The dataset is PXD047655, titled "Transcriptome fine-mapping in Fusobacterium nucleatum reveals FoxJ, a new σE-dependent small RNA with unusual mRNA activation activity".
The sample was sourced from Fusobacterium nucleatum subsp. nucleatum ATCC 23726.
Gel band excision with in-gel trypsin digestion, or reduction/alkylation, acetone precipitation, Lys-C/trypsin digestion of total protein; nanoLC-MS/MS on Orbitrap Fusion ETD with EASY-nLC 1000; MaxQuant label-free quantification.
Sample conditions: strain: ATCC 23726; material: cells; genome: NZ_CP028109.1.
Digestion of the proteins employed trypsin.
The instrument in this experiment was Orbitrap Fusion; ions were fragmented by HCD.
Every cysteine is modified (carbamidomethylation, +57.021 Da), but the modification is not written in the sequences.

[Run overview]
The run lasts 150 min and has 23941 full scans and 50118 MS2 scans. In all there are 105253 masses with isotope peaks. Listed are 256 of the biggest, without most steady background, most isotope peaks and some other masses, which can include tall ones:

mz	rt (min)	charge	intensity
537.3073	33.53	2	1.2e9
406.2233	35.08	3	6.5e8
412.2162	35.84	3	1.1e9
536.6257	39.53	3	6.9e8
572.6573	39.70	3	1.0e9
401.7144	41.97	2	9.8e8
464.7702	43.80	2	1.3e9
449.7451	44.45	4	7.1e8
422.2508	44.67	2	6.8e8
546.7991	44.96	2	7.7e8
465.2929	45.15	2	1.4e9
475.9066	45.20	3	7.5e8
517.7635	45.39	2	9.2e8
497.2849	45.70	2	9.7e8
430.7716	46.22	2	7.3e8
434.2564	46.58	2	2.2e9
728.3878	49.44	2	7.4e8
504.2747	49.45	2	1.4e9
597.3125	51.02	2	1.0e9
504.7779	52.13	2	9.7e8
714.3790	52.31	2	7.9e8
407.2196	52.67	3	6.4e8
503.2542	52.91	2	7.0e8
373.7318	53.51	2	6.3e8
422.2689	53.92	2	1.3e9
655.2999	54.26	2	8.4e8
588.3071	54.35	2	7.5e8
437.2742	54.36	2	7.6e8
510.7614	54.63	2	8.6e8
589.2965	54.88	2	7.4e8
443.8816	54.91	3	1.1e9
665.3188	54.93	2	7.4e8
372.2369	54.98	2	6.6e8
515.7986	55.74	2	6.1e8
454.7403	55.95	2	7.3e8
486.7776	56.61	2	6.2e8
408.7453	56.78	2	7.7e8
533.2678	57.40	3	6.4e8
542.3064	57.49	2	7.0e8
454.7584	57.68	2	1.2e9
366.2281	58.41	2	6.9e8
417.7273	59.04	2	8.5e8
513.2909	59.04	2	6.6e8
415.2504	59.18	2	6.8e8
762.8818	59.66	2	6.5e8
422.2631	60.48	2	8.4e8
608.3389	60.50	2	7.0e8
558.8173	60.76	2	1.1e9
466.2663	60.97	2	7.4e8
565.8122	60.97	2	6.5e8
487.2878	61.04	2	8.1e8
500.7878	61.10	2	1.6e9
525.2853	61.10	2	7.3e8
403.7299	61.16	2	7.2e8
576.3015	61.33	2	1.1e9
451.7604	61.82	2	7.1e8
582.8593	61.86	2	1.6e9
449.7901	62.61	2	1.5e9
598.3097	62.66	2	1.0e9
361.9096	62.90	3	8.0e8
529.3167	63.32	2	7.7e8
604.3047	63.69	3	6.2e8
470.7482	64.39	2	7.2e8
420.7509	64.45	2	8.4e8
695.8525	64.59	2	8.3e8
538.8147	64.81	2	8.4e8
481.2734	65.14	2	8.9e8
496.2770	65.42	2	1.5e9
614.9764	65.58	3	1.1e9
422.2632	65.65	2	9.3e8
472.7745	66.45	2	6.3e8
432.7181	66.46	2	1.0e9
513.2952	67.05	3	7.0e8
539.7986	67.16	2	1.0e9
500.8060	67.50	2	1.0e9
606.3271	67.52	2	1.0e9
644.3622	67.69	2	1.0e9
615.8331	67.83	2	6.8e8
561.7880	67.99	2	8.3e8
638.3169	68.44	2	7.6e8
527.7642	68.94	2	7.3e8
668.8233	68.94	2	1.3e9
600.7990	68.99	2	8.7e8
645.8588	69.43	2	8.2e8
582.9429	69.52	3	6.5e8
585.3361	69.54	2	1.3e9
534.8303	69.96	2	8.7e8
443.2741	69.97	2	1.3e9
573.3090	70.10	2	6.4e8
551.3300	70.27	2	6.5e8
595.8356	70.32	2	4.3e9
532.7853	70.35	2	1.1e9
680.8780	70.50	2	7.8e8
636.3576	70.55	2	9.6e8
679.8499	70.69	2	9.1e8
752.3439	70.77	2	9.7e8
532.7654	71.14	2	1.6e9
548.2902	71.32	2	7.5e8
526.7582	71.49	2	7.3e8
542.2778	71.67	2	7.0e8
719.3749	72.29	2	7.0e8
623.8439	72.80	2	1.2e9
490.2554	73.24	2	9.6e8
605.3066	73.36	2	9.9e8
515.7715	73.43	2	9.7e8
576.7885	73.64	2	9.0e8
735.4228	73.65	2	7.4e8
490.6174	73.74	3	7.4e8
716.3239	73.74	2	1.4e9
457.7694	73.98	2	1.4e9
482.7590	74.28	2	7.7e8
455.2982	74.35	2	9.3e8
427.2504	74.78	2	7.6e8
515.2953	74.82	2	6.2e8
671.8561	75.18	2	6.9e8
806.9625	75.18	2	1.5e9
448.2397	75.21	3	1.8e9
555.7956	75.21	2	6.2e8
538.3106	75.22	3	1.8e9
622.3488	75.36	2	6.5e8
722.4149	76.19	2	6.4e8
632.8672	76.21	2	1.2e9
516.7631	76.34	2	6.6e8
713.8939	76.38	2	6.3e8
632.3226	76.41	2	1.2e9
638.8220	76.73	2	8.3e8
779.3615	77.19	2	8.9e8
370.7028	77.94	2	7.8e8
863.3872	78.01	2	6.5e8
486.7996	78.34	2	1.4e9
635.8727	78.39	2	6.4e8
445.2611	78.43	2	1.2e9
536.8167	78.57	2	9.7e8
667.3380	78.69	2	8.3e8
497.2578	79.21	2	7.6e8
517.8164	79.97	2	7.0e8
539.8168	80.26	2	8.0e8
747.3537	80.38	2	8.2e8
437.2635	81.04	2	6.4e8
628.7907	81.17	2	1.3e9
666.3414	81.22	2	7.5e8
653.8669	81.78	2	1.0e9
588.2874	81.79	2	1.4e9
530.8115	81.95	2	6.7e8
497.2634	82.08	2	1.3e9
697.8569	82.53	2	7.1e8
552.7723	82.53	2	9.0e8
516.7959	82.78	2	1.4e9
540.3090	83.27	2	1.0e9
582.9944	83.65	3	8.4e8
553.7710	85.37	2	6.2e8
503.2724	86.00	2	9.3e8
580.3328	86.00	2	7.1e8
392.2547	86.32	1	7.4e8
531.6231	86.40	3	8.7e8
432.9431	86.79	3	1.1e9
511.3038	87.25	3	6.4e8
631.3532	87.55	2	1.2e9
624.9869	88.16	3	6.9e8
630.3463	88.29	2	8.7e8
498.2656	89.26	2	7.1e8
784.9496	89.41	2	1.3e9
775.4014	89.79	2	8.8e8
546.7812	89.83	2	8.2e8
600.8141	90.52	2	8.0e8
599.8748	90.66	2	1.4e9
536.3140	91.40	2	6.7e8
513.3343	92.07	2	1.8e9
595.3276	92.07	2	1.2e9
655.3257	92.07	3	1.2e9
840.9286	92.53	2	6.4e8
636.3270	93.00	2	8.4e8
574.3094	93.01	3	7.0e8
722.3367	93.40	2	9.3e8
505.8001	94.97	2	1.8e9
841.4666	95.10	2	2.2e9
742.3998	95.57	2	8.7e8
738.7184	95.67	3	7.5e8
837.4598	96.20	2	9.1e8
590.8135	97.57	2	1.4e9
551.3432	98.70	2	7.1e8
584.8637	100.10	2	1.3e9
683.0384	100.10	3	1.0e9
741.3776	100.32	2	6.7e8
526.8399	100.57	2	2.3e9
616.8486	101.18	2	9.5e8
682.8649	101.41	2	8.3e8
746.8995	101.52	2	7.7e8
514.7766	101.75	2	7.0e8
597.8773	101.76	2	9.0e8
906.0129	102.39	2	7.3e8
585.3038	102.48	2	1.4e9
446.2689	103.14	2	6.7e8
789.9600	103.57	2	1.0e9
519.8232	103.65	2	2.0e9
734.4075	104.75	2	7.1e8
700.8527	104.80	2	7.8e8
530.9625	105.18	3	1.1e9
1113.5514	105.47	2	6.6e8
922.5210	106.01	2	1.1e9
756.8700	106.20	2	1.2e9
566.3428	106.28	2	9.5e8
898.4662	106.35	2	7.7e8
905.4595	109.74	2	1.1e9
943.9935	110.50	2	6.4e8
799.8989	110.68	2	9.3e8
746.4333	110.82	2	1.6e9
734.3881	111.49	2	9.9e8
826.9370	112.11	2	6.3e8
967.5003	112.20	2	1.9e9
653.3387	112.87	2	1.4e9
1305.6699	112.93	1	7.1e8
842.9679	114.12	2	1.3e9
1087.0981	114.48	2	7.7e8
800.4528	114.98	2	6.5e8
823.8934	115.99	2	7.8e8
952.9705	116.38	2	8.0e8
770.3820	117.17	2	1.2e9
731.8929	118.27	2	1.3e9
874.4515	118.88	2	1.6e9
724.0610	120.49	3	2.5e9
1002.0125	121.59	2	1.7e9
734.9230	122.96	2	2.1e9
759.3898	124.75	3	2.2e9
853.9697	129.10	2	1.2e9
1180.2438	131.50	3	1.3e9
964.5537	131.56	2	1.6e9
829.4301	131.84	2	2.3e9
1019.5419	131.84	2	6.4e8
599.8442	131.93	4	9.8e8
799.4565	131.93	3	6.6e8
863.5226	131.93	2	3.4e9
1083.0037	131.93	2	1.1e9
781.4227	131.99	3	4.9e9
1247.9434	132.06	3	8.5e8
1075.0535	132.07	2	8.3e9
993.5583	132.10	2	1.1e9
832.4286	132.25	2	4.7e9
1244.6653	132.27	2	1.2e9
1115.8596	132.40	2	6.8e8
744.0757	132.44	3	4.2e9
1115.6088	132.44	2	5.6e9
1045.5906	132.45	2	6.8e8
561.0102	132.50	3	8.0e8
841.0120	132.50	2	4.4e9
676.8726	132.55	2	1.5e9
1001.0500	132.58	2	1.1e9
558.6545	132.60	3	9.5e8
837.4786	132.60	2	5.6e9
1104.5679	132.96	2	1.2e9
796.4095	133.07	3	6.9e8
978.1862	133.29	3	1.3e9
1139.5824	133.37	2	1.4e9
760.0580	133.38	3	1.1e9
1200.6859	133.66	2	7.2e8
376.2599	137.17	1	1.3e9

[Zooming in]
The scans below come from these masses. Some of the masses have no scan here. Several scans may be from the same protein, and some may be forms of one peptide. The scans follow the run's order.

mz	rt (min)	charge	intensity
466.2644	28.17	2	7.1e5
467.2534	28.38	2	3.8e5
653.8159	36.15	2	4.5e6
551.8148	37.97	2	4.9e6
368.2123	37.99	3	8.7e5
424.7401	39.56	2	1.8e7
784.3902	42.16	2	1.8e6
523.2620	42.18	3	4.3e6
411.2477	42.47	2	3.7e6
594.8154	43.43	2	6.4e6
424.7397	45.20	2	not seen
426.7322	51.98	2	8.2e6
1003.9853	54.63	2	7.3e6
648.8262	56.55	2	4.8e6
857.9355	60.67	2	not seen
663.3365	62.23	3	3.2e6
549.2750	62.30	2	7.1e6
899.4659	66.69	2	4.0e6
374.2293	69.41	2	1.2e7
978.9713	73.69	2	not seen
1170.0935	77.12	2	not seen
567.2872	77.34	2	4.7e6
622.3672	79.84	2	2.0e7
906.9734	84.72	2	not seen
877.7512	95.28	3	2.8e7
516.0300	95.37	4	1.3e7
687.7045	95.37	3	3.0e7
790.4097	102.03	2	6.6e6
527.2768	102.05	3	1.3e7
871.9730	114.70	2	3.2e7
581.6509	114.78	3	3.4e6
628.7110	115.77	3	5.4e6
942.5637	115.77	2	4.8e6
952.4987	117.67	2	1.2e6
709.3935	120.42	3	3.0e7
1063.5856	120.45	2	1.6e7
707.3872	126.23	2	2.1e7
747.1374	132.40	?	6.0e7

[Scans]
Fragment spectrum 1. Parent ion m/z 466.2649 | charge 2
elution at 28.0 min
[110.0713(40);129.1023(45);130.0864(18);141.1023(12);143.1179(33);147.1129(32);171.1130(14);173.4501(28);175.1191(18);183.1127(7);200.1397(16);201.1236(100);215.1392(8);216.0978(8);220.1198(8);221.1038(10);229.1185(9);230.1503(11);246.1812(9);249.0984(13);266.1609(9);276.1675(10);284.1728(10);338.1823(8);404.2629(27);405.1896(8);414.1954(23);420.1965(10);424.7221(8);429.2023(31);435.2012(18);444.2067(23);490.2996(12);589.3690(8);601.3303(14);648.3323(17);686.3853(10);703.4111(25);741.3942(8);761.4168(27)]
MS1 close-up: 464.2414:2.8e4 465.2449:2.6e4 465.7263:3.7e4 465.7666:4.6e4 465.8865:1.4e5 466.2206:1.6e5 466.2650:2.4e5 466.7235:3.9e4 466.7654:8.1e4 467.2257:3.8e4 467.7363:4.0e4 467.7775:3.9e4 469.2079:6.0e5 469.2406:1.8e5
Putative peptide: DINVNTKK, high, 99%
Ions assigned:
ion	m/z
y1-H2O	129.1023
y1-NH3	130.0864
y1	147.1129
a2	201.1236
b2	229.1185
y4	490.2996
y5	589.3690
y6-NH3	686.3853
y6	703.4111

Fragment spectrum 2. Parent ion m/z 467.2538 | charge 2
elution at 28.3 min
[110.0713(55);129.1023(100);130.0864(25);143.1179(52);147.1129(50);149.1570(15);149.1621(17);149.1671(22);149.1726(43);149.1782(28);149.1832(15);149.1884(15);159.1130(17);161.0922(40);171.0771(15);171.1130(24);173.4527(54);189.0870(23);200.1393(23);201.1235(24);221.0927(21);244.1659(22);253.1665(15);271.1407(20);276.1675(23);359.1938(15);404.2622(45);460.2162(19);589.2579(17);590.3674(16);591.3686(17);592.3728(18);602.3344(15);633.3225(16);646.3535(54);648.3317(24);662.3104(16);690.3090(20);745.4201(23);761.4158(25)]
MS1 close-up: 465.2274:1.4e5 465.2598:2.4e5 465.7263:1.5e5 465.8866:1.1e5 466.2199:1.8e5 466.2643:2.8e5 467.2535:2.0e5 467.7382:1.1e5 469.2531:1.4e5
Putative peptide: TSVGNVQTK, fairly high, 90%
Ions assigned:
ion	m/z
y1-H2O	129.1023
y1-NH3	130.0864
y1	147.1129
a2	161.0922
b2-H2O	171.0771
b2	189.0870
int VGN	271.1407
y3-NH3	359.1938
y6	646.3535
y7	745.4201

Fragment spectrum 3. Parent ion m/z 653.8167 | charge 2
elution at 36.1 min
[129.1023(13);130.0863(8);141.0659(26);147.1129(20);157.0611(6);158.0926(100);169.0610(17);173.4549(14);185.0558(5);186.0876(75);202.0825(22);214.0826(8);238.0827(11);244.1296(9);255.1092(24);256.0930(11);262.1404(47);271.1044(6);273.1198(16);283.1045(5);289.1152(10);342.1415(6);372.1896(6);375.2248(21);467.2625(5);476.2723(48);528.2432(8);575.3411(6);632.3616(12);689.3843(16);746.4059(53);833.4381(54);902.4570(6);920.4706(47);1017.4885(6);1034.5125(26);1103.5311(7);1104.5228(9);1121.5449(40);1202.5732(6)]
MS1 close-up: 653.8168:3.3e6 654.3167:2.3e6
Putative peptide: NASNSSGGGVTIDK, high, 99%
Ions assigned:
ion	m/z
y1-H2O	129.1023
y1-NH3	130.0863
y1	147.1129
a2	158.0926
b2-NH3	169.0610
b2	186.0876
int SN	202.0825
y2-H2O	244.1296
b3-H2O	255.1092
b3-NH3	256.0930
y2	262.1404
int SNS-H2O	271.1044
b3	273.1198
int SNS	289.1152
y3	375.2248
y4	476.2723
y5	575.3411
y6	632.3616
y7	689.3843
y8	746.4059
y9	833.4381
y10-H2O	902.4570
y10	920.4706
y11-NH3	1017.4885
y11	1034.5125
y12-H2O	1103.5311
y12-NH3	1104.5228
y12	1121.5449

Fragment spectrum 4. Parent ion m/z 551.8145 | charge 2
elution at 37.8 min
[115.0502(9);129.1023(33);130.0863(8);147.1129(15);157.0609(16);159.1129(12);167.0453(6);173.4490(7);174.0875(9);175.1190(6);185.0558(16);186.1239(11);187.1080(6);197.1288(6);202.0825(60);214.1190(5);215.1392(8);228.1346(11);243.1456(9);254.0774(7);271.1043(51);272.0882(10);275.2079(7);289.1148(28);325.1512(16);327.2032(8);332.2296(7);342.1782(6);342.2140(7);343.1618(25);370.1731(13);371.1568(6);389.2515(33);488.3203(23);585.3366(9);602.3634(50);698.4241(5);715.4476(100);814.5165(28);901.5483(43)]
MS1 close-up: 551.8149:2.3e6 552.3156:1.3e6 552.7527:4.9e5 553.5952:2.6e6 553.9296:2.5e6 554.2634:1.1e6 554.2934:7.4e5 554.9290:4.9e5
Putative peptide: SNSVINVGGKK, high, 99%
Ions assigned:
ion	m/z
int GG	115.0502
y1-H2O	129.1023
y1-NH3	130.0863
y1	147.1129
int SV-CO	159.1129
a2	174.0875
b2-NH3	185.0558
int GK	186.1239
int SV	187.1080
b2	202.0825
int NV	214.1190
int IN	228.1346
int GGK	243.1456
b3-H2O	271.1043
b3-NH3	272.0882
y2	275.2079
b3	289.1148
int VIN	327.2032
y3	332.2296
int VGGK	342.2140
b4-H2O	370.1731
b4-NH3	371.1568
y4	389.2515
y5	488.3203
y6-NH3	585.3366
y6	602.3634
y7-NH3	698.4241
y7	715.4476
y8	814.5165
y9	901.5483

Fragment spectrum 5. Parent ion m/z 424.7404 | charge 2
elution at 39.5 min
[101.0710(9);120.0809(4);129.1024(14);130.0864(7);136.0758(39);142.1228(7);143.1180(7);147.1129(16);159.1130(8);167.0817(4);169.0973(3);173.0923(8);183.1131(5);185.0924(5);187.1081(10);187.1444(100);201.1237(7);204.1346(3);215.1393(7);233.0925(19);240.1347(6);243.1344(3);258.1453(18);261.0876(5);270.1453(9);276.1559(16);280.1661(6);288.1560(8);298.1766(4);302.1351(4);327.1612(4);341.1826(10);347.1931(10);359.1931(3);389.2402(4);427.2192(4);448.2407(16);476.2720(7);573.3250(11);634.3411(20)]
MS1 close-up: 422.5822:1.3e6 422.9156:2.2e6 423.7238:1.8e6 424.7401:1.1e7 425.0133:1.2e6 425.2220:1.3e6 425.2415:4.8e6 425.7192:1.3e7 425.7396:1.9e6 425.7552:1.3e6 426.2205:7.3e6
Putative peptide: TISVTAEK, high, 99%
Ions assigned:
ion	m/z
y1-H2O	129.1024
y1-NH3	130.0864
y1	147.1129
int SV-CO	159.1130
int SV-H2O	169.0973
int TA	173.0923
int IS-H2O	183.1131
int SV	187.1081
a2	187.1444
int IS	201.1237
b2	215.1393
y2-H2O	258.1453
int SVT-H2O	270.1453
y2	276.1559
int SVT	288.1560
int TAE	302.1351
y3	347.1931
int SVTA	359.1931
y4	448.2407
b6	573.3250
y6	634.3411

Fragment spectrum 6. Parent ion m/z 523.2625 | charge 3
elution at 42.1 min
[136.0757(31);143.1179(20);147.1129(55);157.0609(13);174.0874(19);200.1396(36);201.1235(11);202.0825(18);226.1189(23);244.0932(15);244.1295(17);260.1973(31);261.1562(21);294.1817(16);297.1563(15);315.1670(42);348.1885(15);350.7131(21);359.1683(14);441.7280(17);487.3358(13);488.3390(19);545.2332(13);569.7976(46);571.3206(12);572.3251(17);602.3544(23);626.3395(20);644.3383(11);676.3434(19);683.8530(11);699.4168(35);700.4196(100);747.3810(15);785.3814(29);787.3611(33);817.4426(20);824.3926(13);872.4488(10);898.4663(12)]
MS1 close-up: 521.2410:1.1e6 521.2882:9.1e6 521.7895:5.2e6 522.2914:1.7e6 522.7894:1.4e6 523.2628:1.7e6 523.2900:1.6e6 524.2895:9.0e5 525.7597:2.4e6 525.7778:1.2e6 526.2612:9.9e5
Putative peptide: NSDITAK[Methyl]GSANFSNK, fairly high, 85%
Ions assigned:
ion	m/z
y1	147.1129
a2	174.0874
b2	202.0825
y2-NH3	244.1295
y2	261.1562
y3	348.1885
y11 2+	569.7976
y12 2+	626.3395
y13 2+	683.8530
y8	824.3926

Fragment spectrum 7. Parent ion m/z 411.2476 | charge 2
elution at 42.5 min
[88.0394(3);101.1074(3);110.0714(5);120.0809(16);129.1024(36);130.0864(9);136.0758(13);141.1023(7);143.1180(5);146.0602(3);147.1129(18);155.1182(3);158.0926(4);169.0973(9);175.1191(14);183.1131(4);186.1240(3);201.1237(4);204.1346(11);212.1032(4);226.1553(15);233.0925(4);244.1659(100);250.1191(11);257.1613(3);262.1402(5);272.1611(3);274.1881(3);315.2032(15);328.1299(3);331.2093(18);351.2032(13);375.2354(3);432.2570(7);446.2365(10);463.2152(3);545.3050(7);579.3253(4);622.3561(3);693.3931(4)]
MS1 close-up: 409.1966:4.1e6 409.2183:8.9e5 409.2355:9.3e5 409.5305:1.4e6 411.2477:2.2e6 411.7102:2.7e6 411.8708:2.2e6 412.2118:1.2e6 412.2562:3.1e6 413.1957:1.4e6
Putative peptide: KATGIFGK, high, 99%
Ions assigned:
ion	m/z
a1	101.1074
immonium F	120.0809
y1-H2O	129.1024
y1-NH3	130.0864
y1	147.1129
b2-NH3	183.1131
y2-H2O	186.1240
y2	204.1346
y3	351.2032
y6	622.3561
y7	693.3931

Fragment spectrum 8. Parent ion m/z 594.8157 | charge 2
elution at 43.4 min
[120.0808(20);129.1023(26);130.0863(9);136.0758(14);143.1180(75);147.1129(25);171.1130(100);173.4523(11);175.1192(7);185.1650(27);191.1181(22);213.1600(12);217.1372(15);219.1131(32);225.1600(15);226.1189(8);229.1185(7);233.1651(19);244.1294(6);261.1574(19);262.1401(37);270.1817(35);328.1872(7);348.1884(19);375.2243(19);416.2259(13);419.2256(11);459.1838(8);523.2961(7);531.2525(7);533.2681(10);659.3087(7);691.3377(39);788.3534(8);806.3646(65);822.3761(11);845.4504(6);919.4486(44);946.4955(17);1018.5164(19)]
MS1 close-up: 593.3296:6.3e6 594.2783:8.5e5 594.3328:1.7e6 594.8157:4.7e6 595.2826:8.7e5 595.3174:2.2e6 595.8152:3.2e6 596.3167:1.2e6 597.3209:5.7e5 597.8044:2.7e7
Putative peptide: AVVLDGTNASNK, high, 99%
Ions assigned:
ion	m/z
y1-H2O	129.1023
y1-NH3	130.0863
a2	143.1180
y1	147.1129
b2	171.1130
int VL-CO	185.1650
int VL	213.1600
int LD	229.1185
y2-NH3	244.1294
y2	261.1574
b3	270.1817
int VLD	328.1872
y3	348.1884
y4	419.2256
y5	533.2681
y7	691.3377
y8-H2O	788.3534
y8	806.3646
y9	919.4486
y10	1018.5164

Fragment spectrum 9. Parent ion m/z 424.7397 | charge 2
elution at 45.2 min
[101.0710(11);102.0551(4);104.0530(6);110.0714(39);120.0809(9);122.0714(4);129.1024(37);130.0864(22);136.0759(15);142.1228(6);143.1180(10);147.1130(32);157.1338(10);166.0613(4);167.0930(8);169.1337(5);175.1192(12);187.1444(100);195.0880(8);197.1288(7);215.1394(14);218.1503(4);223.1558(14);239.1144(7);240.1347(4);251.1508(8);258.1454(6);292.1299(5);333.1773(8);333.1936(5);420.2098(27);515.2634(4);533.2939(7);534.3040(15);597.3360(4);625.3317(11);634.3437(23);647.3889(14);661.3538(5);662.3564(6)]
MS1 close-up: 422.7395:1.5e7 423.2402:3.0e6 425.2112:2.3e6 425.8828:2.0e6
Putative peptide: TITLSGEK, high, 99%
Ions assigned:
ion	m/z
immonium E	102.0551
y1-H2O	129.1024
y1-NH3	130.0864
y1	147.1130
a2	187.1444
b2-H2O	197.1288
b2	215.1394
y2-H2O	258.1454
y3	333.1773
y4	420.2098
y5	533.2939
y6	634.3437

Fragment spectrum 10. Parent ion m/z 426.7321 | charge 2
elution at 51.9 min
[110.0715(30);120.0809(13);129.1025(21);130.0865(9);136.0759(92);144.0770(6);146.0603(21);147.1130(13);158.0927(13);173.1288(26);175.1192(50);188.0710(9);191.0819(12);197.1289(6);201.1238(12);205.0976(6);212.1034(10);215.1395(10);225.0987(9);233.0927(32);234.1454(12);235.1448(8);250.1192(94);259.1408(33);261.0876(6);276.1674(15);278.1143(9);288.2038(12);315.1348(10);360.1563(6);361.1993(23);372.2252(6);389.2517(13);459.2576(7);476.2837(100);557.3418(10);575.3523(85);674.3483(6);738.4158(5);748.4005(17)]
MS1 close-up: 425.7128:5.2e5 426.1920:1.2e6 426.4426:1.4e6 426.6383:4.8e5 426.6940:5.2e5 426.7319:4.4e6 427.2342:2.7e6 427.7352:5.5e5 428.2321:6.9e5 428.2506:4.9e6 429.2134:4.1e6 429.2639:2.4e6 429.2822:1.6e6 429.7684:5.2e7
Putative peptide: NYVSLTR, high, 99%
Ions assigned:
ion	m/z
immonium Y	136.0759
y1-NH3	158.0927
int SL-CO	173.1288
y1	175.1192
int LT-H2O	197.1289
int SL	201.1238
int LT	215.1395
a2	250.1192
y2-NH3	259.1408
b2-NH3	261.0876
y2	276.1674
b2	278.1143
b3-NH3	360.1563
y6-NH3 2+	361.1993
y3-NH3	372.2252
y3	389.2517
y4-NH3	459.2576
y4	476.2837
y5-H2O	557.3418
y5	575.3523
y6	738.4158

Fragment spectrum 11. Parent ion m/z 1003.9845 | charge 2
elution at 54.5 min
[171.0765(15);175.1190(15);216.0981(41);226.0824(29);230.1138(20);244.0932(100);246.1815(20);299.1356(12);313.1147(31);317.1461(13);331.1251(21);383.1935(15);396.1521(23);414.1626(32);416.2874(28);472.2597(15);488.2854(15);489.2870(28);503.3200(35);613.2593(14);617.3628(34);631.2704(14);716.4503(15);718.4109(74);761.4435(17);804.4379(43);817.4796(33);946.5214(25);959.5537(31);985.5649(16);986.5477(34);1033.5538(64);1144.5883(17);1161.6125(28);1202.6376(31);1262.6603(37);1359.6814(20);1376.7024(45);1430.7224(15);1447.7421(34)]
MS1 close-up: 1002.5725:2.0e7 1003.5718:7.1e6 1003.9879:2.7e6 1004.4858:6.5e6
Putative peptide: NESTQANTQSEVTNSGLVK, high, 98%
Ions assigned:
ion	m/z
a2	216.0981
b2-H2O	226.0824
int TQ	230.1138
b2	244.0932
y2	246.1815
int STQ-H2O	299.1356
b3-H2O	313.1147
int STQ	317.1461
b3	331.1251
b4-H2O	414.1626
y4	416.2874
y5	503.3200
b6-H2O	613.2593
y6	617.3628
b6	631.2704
y7	718.4109
y8	817.4796
y9	946.5214
y10	1033.5538
y11-NH3	1144.5883
y11	1161.6125
y12	1262.6603
y13-NH3	1359.6814
y13	1376.7024
y14-NH3	1430.7224
y14	1447.7421

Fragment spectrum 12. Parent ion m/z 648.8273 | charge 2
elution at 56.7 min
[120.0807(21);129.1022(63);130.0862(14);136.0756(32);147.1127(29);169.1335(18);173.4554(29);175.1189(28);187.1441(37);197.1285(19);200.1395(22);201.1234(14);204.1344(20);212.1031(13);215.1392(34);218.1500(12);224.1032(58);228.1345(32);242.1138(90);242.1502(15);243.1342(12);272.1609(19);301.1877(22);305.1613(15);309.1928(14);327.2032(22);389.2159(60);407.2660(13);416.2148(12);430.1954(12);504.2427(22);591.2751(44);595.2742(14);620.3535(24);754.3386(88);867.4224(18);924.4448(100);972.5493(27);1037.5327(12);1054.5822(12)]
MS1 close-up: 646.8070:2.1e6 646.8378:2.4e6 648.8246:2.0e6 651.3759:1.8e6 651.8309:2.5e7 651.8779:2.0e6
Putative peptide: GTTIGIYSDGNAK, high, 99%
Ions assigned:
ion	m/z
y1-H2O	129.1022
y1-NH3	130.0862
immonium Y	136.0756
y1	147.1127
int TI-CO	187.1441
int TI-H2O	197.1285
y2-H2O	200.1395
y2-NH3	201.1234
int TI	215.1392
y2	218.1500
b3-H2O	242.1138
int TIG	272.1609
y4	389.2159
y5	504.2427
y6	591.2751
y7	754.3386
y8	867.4224
y9	924.4448
y10	1037.5327

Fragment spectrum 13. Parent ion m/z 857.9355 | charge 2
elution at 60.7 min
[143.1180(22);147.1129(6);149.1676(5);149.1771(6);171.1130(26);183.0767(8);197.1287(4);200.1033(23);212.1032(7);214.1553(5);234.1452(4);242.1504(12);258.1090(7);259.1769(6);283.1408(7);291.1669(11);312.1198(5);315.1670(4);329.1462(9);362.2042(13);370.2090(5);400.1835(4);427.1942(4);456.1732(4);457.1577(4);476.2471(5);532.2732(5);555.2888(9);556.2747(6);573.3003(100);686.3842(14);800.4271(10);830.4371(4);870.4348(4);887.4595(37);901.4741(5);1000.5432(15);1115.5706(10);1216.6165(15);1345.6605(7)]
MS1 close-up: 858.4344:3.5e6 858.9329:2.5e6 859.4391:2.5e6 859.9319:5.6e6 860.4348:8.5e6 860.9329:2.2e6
Putative peptide: AVAQETDISNLPNAGSK, high, 99%
Ions assigned:
ion	m/z
a2	143.1180
y1	147.1129
b2	171.1130
int AQ	200.1033
int PN	212.1032
a3	214.1553
y2	234.1452
b3	242.1504
int QE	258.1090
int PNA	283.1408
y3	291.1669
int ISN	315.1670
int AQE	329.1462
y4	362.2042
b4	370.2090
int PNAGS	427.1942
y5	476.2471
y6-H2O	555.2888
y6-NH3	556.2747
y6	573.3003
y7	686.3842
y8	800.4271
y9-NH3	870.4348
y9	887.4595
y10	1000.5432
y11	1115.5706
y12	1216.6165
y13	1345.6605

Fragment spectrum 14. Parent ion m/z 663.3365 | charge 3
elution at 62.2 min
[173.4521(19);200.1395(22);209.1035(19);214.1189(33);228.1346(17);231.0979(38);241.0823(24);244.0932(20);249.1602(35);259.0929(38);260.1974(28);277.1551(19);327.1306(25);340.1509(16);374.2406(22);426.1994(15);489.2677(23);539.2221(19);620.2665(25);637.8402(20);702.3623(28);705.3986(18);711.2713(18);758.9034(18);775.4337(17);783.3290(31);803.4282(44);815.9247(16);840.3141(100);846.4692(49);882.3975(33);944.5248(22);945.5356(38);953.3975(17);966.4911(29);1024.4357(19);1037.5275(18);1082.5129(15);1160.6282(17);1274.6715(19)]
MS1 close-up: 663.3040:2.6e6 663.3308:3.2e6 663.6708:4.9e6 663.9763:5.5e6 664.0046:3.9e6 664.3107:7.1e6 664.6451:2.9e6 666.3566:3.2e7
Putative peptide: EEVNLENSQVATREELK, high, 99%
Ions assigned:
ion	m/z
a2	231.0979
b2-H2O	241.0823
b2	259.0929
y2	260.1974
b3-H2O	340.1509
y11 2+	637.8402
y12 2+	702.3623
y13 2+	758.9034
y6	775.4337
y14 2+	815.9247
y7	846.4692
y8	945.5356
y10	1160.6282
y11	1274.6715

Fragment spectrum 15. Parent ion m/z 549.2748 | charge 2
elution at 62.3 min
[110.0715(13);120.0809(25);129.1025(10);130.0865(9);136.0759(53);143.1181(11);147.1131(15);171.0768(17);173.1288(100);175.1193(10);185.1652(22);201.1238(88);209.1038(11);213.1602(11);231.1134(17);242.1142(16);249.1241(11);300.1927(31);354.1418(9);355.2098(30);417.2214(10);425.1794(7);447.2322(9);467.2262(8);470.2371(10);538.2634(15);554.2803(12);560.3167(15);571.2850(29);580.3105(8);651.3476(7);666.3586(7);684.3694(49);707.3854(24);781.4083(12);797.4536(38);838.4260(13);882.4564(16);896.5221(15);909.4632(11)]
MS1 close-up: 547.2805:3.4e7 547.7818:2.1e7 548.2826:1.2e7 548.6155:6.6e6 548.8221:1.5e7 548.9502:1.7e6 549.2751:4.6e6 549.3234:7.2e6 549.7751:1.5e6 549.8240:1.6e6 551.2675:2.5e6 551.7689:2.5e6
Putative peptide: STAMFINSAR, high, 99%
Ions assigned:
ion	m/z
immonium F	120.0809
b2-H2O	171.0768
y1	175.1193
b3-H2O	242.1142
y4	447.2322
y5	560.3167
y6	707.3854
y7	838.4260
y8	909.4632

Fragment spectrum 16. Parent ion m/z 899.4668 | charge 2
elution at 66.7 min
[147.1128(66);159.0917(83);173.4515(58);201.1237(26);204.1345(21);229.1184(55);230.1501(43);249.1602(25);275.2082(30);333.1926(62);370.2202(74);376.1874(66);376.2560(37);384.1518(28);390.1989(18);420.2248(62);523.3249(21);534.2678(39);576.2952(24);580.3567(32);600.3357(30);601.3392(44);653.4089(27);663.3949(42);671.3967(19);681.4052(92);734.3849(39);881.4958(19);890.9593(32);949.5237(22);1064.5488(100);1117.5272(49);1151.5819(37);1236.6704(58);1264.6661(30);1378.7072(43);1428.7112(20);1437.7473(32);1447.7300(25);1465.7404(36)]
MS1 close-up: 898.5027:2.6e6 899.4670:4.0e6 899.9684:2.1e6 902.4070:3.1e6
Putative peptide: VGGRPLTPGNDSLNSWK, high, 99%
Ions assigned:
ion	m/z
y1	147.1128
immonium W	159.0917
int SL	201.1237
y2	333.1926
b4	370.2202
int PGND	384.1518
y3	420.2248
y4	534.2678
b12 2+	576.2952
b6	580.3567
a7	653.4089
b7-H2O	663.3949
b7	681.4052
y6	734.3849
prec-NH3 2+	890.9593
b10	949.5237
b11	1064.5488
y10	1117.5272
b12	1151.5819
a13	1236.6704
b13	1264.6661
b14	1378.7072
y13	1428.7112
a15	1437.7473
b15-H2O	1447.7300
b15	1465.7404

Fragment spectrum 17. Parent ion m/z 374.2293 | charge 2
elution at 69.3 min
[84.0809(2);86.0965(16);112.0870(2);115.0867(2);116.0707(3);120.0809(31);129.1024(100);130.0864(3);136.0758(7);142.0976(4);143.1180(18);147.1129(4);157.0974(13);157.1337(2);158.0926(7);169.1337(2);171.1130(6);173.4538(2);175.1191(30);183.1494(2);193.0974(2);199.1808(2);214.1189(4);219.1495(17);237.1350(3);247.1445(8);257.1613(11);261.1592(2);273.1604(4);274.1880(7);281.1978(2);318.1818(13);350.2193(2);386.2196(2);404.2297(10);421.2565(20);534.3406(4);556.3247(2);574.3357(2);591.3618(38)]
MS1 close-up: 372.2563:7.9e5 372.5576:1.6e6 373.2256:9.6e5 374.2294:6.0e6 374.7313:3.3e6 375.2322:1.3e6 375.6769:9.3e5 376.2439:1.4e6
Putative peptide: GVGIFVR, high, 99%
Ions assigned:
ion	m/z
immonium L/I	86.0965
immonium R-NH3	112.0870
immonium F	120.0809
a2	129.1024
int GI-CO	143.1180
b2	157.0974
y1-NH3	158.0926
int GI	171.1130
y1	175.1191
b3	214.1189
int FV-CO	219.1495
int FV	247.1445
y2-NH3	257.1613
int IF	261.1592
y2	274.1880
int GIF	318.1818
y3-NH3	404.2297
y3	421.2565
y4	534.3406
y5-NH3	574.3357
y5	591.3618

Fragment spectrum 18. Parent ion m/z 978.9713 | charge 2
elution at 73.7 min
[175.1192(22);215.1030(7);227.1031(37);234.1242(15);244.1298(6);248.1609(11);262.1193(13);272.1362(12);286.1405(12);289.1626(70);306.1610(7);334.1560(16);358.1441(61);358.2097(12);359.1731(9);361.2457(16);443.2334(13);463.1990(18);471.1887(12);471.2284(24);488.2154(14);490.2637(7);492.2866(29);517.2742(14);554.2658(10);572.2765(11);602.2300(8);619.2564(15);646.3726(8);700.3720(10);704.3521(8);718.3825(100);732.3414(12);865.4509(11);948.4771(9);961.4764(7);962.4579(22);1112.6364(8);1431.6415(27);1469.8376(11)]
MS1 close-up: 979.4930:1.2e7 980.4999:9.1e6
Putative peptide: VDAAYSTGMLSSGGGITNAGK, low, 60%
Ions assigned:
ion	m/z
b2	215.1030
b3	286.1405
y5	490.2637
y8-NH3	700.3720
y11	948.4771

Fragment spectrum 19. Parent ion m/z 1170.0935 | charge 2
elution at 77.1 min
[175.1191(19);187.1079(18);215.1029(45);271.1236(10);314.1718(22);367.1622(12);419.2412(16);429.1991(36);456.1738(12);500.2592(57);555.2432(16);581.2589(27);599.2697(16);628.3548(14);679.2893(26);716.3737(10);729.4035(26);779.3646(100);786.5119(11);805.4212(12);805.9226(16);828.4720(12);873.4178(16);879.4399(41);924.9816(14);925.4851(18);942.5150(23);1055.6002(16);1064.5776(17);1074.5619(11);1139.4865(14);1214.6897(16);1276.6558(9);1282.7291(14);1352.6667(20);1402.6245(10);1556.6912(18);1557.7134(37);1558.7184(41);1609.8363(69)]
Putative peptide: DVVDSTIPDDQVINVTKPNNR, high, 99%
Ions assigned:
ion	m/z
y1	175.1191
a2	187.1079
b2	215.1029
b3	314.1718
b4	429.1991
int PDDQ	456.1738
y4	500.2592
int PDDQV	555.2432
b6-H2O	599.2697
y5	628.3548
y6	729.4035
y14 2+	805.4212
y14 2+ iso1	805.9226
y7	828.4720
y8-NH3	925.4851
y8	942.5150
y9	1055.6002
y11	1282.7291
y14	1609.8363

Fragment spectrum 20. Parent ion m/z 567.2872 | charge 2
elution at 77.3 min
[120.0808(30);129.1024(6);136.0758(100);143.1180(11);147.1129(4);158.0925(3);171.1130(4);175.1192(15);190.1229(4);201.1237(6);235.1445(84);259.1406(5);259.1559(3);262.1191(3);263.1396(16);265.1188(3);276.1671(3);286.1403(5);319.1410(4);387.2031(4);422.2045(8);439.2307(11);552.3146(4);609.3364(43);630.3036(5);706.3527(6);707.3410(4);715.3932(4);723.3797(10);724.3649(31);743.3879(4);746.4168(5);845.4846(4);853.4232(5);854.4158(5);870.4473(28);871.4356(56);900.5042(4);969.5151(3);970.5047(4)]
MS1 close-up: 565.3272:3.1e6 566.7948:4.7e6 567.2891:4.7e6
Putative peptide: YVFN[Deamidated]GIYTR, high, 99%
Ions assigned:
ion	m/z
immonium F	120.0808
immonium Y	136.0758
int GI-CO	143.1180
y1-NH3	158.0925
int GI	171.1130
y1	175.1192
a2	235.1445
y2-NH3	259.1406
b2	263.1396
int YT	265.1188
y2	276.1671
int N[Deamidated]GI	286.1403
y3-NH3	422.2045
y3	439.2307
y4	552.3146
y5	609.3364
y6-H2O	706.3527
y6-NH3	707.3410
y6	724.3649
y7-H2O	853.4232
y7	871.4356
y8	970.5047

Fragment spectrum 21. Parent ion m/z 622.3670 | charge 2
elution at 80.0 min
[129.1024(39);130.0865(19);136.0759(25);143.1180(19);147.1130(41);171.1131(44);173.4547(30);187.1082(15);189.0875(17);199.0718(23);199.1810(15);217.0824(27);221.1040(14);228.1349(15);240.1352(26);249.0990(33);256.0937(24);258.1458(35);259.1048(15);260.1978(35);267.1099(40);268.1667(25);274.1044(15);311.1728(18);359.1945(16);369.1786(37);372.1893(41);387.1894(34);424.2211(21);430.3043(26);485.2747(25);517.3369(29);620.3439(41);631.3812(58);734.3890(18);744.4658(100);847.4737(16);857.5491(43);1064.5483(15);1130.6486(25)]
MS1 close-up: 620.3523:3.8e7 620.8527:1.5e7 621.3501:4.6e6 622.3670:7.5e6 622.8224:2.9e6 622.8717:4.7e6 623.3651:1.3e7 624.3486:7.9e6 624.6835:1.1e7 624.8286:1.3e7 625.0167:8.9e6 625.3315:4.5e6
Putative peptide: LGSEIINSGIIK, high, 99%
Ions assigned:
ion	m/z
y1-H2O	129.1024
y1-NH3	130.0865
a2	143.1180
y1	147.1130
b2	171.1131
int SE-CO	189.0875
int SE-H2O	199.0718
int SE	217.0824
int IN	228.1349
b3-H2O	240.1352
int GSE-H2O	256.0937
b3	258.1458
int NSG	259.1048
y2	260.1978
int GSE	274.1044
a4	359.1945
b4-H2O	369.1786
int INSG	372.1893
b4	387.1894
y4	430.3043
y5	517.3369
y6	631.3812
y7	744.4658
y8	857.5491
y11	1130.6486

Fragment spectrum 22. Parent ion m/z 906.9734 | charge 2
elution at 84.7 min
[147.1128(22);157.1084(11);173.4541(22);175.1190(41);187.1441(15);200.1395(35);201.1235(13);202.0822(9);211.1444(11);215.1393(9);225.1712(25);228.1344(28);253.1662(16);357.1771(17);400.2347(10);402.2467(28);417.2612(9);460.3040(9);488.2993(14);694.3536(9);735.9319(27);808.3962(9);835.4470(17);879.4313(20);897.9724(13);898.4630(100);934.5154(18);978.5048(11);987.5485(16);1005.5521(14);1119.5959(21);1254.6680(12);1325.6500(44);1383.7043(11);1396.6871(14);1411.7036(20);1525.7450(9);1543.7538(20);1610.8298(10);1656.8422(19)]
Putative peptide: RLFAPSYVANYENLR, high, 99%
Ions assigned:
ion	m/z
y1-H2O	157.1084
y1	175.1190
int NL-CO	200.1395
int NL	228.1344
b2-NH3	253.1662
int ENL	357.1771
b3-NH3	400.2347
y3	402.2467
b3	417.2612
a4	460.3040
b4	488.2993
y5	694.3536
y6	808.3962
b7	835.4470
y7	879.4313
prec-H2O 2+	897.9724
prec-NH3 2+	898.4630
b8	934.5154
y8	978.5048
b9-H2O	987.5485
b9	1005.5521
b10	1119.5959
y11	1325.6500
a12	1383.7043
y12	1396.6871
b12	1411.7036
b13	1525.7450
y13	1543.7538
y14	1656.8422

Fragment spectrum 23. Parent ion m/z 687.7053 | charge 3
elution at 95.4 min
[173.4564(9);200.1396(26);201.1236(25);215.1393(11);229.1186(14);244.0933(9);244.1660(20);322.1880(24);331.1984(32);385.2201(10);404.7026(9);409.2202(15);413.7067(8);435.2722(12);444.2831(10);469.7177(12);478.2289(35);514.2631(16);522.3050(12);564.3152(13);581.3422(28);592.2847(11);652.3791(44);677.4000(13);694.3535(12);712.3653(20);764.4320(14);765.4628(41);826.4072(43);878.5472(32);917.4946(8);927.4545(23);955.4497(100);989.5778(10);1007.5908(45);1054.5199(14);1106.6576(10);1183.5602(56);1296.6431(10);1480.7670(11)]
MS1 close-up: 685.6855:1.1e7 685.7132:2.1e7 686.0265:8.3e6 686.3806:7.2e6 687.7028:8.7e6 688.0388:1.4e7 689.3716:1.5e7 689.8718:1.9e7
Putative peptide: DLREPTNEVEILAHISPK, high, 99%
Ions assigned:
ion	m/z
a2	201.1236
b2	229.1186
int NE	244.0933
y2	244.1660
int LAH	322.1880
y3	331.1984
b3	385.2201
b7-H2O 2+	404.7026
int AHIS	409.2202
b7 2+	413.7067
int ILAH	435.2722
y4	444.2831
b8-NH3 2+	469.7177
b8 2+	478.2289
b4	514.2631
y5-NH3	564.3152
y5	581.3422
b10 2+	592.2847
y6	652.3791
b6-H2O	694.3535
b6	712.3653
y7	765.4628
b7	826.4072
y8	878.5472
a8	927.4545
b8	955.4497
y9-H2O	989.5778
y9	1007.5908
b9	1054.5199
y10	1106.6576
b10	1183.5602
b11	1296.6431
b13	1480.7670

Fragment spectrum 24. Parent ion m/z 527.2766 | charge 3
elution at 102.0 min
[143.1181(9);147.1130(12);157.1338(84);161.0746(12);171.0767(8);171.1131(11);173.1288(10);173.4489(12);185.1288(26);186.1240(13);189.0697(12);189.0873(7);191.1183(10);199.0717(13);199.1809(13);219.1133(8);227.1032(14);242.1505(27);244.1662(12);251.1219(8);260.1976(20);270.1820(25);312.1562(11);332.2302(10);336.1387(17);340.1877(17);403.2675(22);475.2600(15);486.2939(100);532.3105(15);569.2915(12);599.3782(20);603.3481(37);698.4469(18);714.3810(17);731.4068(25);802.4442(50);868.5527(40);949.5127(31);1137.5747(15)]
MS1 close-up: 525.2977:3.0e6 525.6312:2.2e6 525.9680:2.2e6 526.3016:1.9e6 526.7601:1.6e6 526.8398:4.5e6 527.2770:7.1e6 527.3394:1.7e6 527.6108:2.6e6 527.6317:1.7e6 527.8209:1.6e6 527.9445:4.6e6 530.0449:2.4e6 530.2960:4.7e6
Putative peptide: ESLIGMFAQAEAGKK, high, 99%
Ions assigned:
ion	m/z
y1	147.1130
a2	189.0873
b2-H2O	199.0717
b3-H2O	312.1562
y3	332.2302
int GMF	336.1387
y4	403.2675
y9 2+	475.2600
y5	532.3105
y11 2+	569.2915
y6	603.3481
y7-NH3	714.3810
y7	731.4068
y8	802.4442
y9	949.5127
y11	1137.5747
Probably mixed in: AIGLVIPELK, 2+, precursor 526.84. Ions: b2 185.1288, b3 242.1505, y2 260.1976, y4 486.2939, y5 599.3782, y6 698.4469, y8 868.5527

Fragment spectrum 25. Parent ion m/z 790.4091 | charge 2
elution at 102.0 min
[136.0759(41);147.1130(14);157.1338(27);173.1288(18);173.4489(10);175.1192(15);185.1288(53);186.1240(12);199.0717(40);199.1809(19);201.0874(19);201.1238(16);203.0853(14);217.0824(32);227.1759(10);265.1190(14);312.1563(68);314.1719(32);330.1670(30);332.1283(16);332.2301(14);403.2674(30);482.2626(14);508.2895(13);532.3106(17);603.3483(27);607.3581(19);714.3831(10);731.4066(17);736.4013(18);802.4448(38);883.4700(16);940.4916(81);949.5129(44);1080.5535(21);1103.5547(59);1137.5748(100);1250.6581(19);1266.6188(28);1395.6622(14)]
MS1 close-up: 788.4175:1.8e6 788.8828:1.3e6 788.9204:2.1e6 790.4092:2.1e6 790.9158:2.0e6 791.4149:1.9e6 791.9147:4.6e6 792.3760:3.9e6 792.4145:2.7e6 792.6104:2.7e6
The same neutral mass as scan 24, in a different charge state and at about the same time. Shared peaks include that scan's y3, y4, y5, y6, y7, y8, y9 and y11.
Putative peptide: ESLIGMFAQAEAGKK, high, 99%
Ions assigned:
ion	m/z
y1	147.1130
int SL-CO	173.1288
int GK	186.1240
b2-H2O	199.0717
int LI-CO	199.1809
int AE	201.0874
int SL	201.1238
b2	217.0824
int LI	227.1759
b3-H2O	312.1563
b3	330.1670
y3	332.2301
y4	403.2674
b5-H2O	482.2626
y5	532.3106
y6	603.3483
y7-NH3	714.3831
y7	731.4066
y8	802.4448
y9	949.5129
y10	1080.5535
y11	1137.5748
y12	1250.6581

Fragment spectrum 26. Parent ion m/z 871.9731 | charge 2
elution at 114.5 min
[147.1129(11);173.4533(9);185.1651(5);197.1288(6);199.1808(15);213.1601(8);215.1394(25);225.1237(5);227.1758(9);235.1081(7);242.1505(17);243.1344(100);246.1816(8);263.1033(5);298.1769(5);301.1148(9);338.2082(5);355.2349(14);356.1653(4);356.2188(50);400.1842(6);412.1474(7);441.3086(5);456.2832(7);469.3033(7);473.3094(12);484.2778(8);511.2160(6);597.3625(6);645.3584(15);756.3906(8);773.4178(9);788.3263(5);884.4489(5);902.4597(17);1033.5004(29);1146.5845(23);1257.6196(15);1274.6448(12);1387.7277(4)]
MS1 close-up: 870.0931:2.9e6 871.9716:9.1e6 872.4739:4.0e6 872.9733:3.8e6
Putative peptide: LELIQLMEQGDQVVK, high, 99%
Ions assigned:
ion	m/z
y1	147.1129
int LI-CO	199.1808
a2	215.1394
b2-H2O	225.1237
int LI	227.1758
int IQ	242.1505
b2	243.1344
y2	246.1816
int QGD	301.1148
b3-H2O	338.2082
int LIQ	355.2349
b3	356.2188
int GDQV	400.1842
a4	441.3086
y4-NH3	456.2832
b4	469.3033
y4	473.3094
int ELIQ	484.2778
b5	597.3625
y6	645.3584
y7-NH3	756.3906
y7	773.4178
y8-H2O	884.4489
y8	902.4597
y9	1033.5004
y10	1146.5845
y11-NH3	1257.6196
y11	1274.6448
y12	1387.7277

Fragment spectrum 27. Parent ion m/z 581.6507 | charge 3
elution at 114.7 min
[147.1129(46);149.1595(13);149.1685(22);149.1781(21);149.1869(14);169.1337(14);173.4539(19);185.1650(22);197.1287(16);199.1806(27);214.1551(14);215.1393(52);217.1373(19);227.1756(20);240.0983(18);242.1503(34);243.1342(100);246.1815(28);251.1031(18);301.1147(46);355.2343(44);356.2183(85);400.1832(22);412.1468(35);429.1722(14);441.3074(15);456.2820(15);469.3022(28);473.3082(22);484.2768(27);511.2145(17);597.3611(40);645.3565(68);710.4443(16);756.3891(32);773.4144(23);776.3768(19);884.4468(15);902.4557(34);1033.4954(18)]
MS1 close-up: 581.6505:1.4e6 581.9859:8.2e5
The same neutral mass as scan 26, in a different charge state and at about the same time. Recurring here: that scan's b5, y1, y2, y4, y6, y7, y8 and y9.
Putative peptide: LELIQLMEQGDQVVK, high, 99%
Ions assigned:
ion	m/z
y1	147.1129
int LI-CO	199.1806
int IQ-CO	214.1551
a2	215.1393
int LI	227.1756
int IQ	242.1503
b2	243.1342
y2	246.1815
int QGD	301.1147
int LIQ	355.2343
b3	356.2183
int GDQV	400.1832
int QGDQ	429.1722
a4	441.3074
y4-NH3	456.2820
b4	469.3022
y4	473.3082
int ELIQ	484.2768
b5	597.3611
y6	645.3565
b6	710.4443
y7-NH3	756.3891
y7	773.4144
y8-H2O	884.4468
y8	902.4557
y9	1033.4954

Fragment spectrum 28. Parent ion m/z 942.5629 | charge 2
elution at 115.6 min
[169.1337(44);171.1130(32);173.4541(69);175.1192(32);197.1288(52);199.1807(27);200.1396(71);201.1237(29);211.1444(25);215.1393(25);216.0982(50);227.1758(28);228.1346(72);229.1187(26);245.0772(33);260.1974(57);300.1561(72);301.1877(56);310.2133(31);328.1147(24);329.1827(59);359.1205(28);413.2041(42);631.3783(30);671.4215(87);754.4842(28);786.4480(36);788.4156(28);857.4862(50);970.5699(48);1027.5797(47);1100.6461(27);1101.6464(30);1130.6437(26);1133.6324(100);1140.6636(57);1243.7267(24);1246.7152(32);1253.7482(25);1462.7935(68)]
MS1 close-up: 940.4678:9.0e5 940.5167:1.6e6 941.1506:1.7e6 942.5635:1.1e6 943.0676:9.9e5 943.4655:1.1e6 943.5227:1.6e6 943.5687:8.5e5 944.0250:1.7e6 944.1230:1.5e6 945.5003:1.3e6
Putative peptide: SAGIIGK[Methyl]LGSEIINSGIIK, low, 40%
Ions assigned:
ion	m/z
b3	216.0982
y2	260.1974
a4	301.1877
b4	329.1827
y6	631.3783
b8	754.4842
b11	1027.5797
y11	1130.6437
b12	1140.6636
y12	1243.7267
b13	1253.7482

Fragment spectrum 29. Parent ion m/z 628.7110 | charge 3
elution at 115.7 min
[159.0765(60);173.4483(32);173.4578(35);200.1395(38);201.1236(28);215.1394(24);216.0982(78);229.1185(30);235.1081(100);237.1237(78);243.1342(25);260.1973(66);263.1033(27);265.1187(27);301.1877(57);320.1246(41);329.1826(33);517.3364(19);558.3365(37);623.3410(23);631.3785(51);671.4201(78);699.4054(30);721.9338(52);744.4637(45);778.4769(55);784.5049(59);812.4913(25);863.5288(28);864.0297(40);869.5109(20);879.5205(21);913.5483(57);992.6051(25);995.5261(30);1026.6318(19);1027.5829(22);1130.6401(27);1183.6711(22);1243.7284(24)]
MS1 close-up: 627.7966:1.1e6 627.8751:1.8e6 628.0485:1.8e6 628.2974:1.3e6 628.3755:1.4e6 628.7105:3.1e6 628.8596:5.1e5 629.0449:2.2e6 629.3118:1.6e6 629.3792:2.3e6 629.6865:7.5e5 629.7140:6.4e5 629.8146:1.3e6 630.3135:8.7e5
Against scan 21, the neutral mass is about 640.39 Da heavier. Shared peaks include scan 21's y2, y5, y6, y7 and y11. Moved by the same mass: scan 21's b4 to 1027.5829 (b11 here).
Putative peptide: SAGIIGK[Methyl]LGSEIINSGIIK, fairly high, 85%
Ions assigned:
ion	m/z
b2	159.0765
b3	216.0982
y2	260.1973
a4	301.1877
b4	329.1826
y5	517.3364
y6	631.3785
y14 2+	721.9338
y7	744.4637
y15 2+	778.4769
y17 2+	863.5288
y17 2+ iso1	864.0297
b18 2+	869.5109
b11	1027.5829
y11	1130.6401
y12	1243.7284

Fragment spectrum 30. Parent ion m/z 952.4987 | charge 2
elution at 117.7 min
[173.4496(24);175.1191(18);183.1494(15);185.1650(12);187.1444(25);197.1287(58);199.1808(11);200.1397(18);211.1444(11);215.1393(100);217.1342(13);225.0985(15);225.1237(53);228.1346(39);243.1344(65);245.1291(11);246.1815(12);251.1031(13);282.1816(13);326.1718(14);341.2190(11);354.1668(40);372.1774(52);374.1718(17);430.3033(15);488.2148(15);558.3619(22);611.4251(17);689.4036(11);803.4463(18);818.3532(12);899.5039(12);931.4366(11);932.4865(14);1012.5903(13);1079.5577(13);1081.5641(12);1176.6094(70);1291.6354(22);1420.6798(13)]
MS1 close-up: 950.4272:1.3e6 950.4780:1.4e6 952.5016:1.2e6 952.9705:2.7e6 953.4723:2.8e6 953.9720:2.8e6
Putative peptide: INIVSFGEGASLFYATSK, low, 40%; alternatively ADRLDSLKQEMLIESR, very low, 15%
Another sequence also explains some of the peaks.
Ions assigned (first sequence):
ion	m/z
a2	200.1397
b2	228.1346
b3	341.2190
Probably mixed in: EIELEDPFENMGAALVK, 2+, precursor 952.97. Ions: b2 243.1344, y2 246.1815, b3 372.1774, y4 430.3033, y6 558.3619, y7 689.4036, y8 803.4463, y9 932.4865, y10 1079.5577, y11 1176.6094, y12 1291.6354, y13 1420.6798

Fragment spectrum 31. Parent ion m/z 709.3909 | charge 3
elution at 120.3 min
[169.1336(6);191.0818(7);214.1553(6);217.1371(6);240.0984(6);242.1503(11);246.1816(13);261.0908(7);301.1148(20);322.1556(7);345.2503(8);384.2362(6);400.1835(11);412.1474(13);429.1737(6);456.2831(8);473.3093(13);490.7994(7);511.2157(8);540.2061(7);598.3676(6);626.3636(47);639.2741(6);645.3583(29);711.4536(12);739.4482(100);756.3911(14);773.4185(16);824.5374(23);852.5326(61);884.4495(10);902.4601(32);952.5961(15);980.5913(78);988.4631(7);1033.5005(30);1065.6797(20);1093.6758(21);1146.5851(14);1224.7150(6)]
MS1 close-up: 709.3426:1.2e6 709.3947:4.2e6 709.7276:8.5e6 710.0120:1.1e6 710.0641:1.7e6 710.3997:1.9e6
Relative to scan 26, the neutral mass is about 383.22 Da heavier. The peaks in common include that scan's y2, y4, y6, y7, y8, y9 and y10. Moved by the same mass: scan 26's b2 to 626.3636 (b5 here), b3 to 739.4482 (b6 here), b4 to 852.5326 (b7 here), b5 to 980.5913 (b8 here).
Putative peptide: NLRLELIQLMEQGDQVVK, high, 99%
Ions assigned:
ion	m/z
int IQ-CO	214.1553
int IQ	242.1503
y2	246.1816
int ME	261.0908
int QGD	301.1148
y3	345.2503
b3	384.2362
int GDQV	400.1835
int QGDQ	429.1737
y4-NH3	456.2831
y4	473.3093
b8 2+	490.7994
a5	598.3676
b5	626.3636
y6	645.3583
a6	711.4536
b6	739.4482
y7-NH3	756.3911
y7	773.4185
a7	824.5374
b7	852.5326
y8-H2O	884.4495
y8	902.4601
a8	952.5961
b8	980.5913
y9	1033.5005
a9	1065.6797
b9	1093.6758
y10	1146.5851
b10	1224.7150

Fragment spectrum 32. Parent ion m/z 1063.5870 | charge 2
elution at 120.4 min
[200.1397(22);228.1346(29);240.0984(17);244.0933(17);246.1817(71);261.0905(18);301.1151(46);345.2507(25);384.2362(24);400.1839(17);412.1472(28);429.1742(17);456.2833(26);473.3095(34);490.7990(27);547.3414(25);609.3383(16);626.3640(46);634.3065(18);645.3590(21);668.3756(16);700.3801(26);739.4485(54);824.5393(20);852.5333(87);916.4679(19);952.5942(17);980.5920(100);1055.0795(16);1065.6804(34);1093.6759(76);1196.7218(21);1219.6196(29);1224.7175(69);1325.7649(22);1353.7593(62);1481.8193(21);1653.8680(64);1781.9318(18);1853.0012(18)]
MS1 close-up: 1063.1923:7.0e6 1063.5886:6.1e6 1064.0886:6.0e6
Same neutral mass as scan 31, at another charge and at about the same time. Recurring here: scan 31's b7, b8, b9, b10, y2, y3, y4 and y6.
Putative peptide: NLRLELIQLMEQGDQVVK, high, 99%
Ions assigned:
ion	m/z
a2	200.1397
b2	228.1346
int DQ	244.0933
y2	246.1817
int ME	261.0905
int QGD	301.1151
y3	345.2507
b3	384.2362
int GDQV	400.1839
int QGDQ	429.1742
y4-NH3	456.2833
y4	473.3095
b9 2+	547.3414
b5-NH3	609.3383
b5	626.3640
y6	645.3590
b11-H2O 2+	668.3756
b6	739.4485
a7	824.5393
b7	852.5333
a8	952.5942
b8	980.5920
prec-NH3 2+	1055.0795
a9	1065.6804
b9	1093.6759
a10	1196.7218
b10	1224.7175
a11	1325.7649
b11	1353.7593
b12	1481.8193
b14	1653.8680
b15	1781.9318

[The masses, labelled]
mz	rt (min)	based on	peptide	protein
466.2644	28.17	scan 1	DINVNTKK	Outer membrane autotransporter barrel domain protein (D5RBA4)
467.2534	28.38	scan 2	TSVGNVQTK	Outer membrane autotransporter barrel domain protein (D5RBA4)
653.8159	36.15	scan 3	NASNSSGGGVTIDK	Outer membrane autotransporter barrel domain protein (D5RBA4)
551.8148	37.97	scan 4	SNSVINVGGKK	Outer membrane autotransporter barrel domain protein (D5RBA4)
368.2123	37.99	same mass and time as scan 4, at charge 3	SNSVINVGGKK	Outer membrane autotransporter barrel domain protein (D5RBA4)
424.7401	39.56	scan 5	TISVTAEK	Outer membrane autotransporter barrel domain protein (D5RBA4)
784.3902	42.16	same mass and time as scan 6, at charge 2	NSDITAK[Methyl]GSANFSNK	Outer membrane autotransporter barrel domain protein (D5RBA4)
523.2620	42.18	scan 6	NSDITAK[Methyl]GSANFSNK	Outer membrane autotransporter barrel domain protein (D5RBA4)
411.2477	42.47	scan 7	KATGIFGK	Outer membrane autotransporter barrel domain protein (D5RBA4)
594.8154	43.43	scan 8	AVVLDGTNASNK	Outer membrane autotransporter barrel domain protein (D5RBA4)
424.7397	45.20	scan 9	TITLSGEK	Outer membrane autotransporter barrel domain protein (D5RBA4)
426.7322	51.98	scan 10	NYVSLTR	Outer membrane autotransporter barrel domain protein (D5RBA4)
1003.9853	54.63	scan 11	NESTQANTQSEVTNSGLVK	Outer membrane autotransporter barrel domain protein (D5RBA4)
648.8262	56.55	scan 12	GTTIGIYSDGNAK	Outer membrane autotransporter barrel domain protein (D5RBA4)
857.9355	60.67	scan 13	AVAQETDISNLPNAGSK	Outer membrane autotransporter barrel domain protein (D5RBA4)
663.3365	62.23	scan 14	EEVNLENSQVATREELK	Outer membrane autotransporter barrel domain protein (D5RBA4)
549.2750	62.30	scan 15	STAMFINSAR	Outer membrane autotransporter barrel domain protein (D5RBA4)
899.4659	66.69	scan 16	VGGRPLTPGNDSLNSWK	Outer membrane autotransporter barrel domain protein (D5RBA4)
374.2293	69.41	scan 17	GVGIFVR	Outer membrane autotransporter barrel domain protein (D5RBA4)
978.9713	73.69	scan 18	VDAAYSTGMLSSGGGITNAGK (uncertain)	Outer membrane autotransporter barrel domain protein (D5RBA4), if the peptide is right
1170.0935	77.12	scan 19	DVVDSTIPDDQVINVTKPNNR	Outer membrane autotransporter barrel domain protein (D5RBA4)
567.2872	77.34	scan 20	YVFN[Deamidated]GIYTR	Outer membrane autotransporter barrel domain protein (D5RBA4)
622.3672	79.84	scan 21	LGSEIINSGIIK	Outer membrane autotransporter barrel domain protein (D5RBA4)
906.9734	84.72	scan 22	RLFAPSYVANYENLR	Outer membrane autotransporter barrel domain protein (D5RBA4)
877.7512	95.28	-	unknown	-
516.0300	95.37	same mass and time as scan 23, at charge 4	DLREPTNEVEILAHISPK	Outer membrane autotransporter barrel domain protein (D5RBA4)
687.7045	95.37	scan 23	DLREPTNEVEILAHISPK	Outer membrane autotransporter barrel domain protein (D5RBA4)
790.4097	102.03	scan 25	ESLIGMFAQAEAGKK	Outer membrane autotransporter barrel domain protein (D5RBA4)
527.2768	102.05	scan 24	ESLIGMFAQAEAGKK	Outer membrane autotransporter barrel domain protein (D5RBA4)
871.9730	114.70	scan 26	LELIQLMEQGDQVVK	Outer membrane autotransporter barrel domain protein (D5RBA4)
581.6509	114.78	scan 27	LELIQLMEQGDQVVK	Outer membrane autotransporter barrel domain protein (D5RBA4)
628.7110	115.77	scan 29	SAGIIGK[Methyl]LGSEIINSGIIK	Outer membrane autotransporter barrel domain protein (D5RBA4)
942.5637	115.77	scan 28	SAGIIGK[Methyl]LGSEIINSGIIK (only a guess)	Outer membrane autotransporter barrel domain protein (D5RBA4), if the peptide is right
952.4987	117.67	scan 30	INIVSFGEGASLFYATSK (only a guess)	Outer membrane autotransporter barrel domain protein (D5RBA4), if the peptide is right
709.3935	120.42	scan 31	NLRLELIQLMEQGDQVVK	Outer membrane autotransporter barrel domain protein (D5RBA4)
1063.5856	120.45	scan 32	NLRLELIQLMEQGDQVVK	Outer membrane autotransporter barrel domain protein (D5RBA4)
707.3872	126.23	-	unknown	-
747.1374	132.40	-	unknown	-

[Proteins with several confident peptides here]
- Scans 1, 2, 3, 4, 5, 6, 7, 8, 9, 10, 11, 12, 13, 14, 15, 16, 17, 19, 20, 21, 22, 23, 24, 25, 26, 27, 29, 31 and 32: 26 peptides of Outer membrane autotransporter barrel domain protein (HMPREF0397_0489, D5RBA4). These scans cover residues 42-67, 81-98, 129-137, 154-184, 205-222, 392-419, 590-604, 671-687, 793-803, 903-914, 990-1002, 1308-1326, 1587-1605, 1690-1697, 1930-1937, 1979-1993, 2051-2065, 2073-2080, 2483-2492 and 2670-2684 of its 3786 residues. Scans 18, 28 and 30 may belong here too.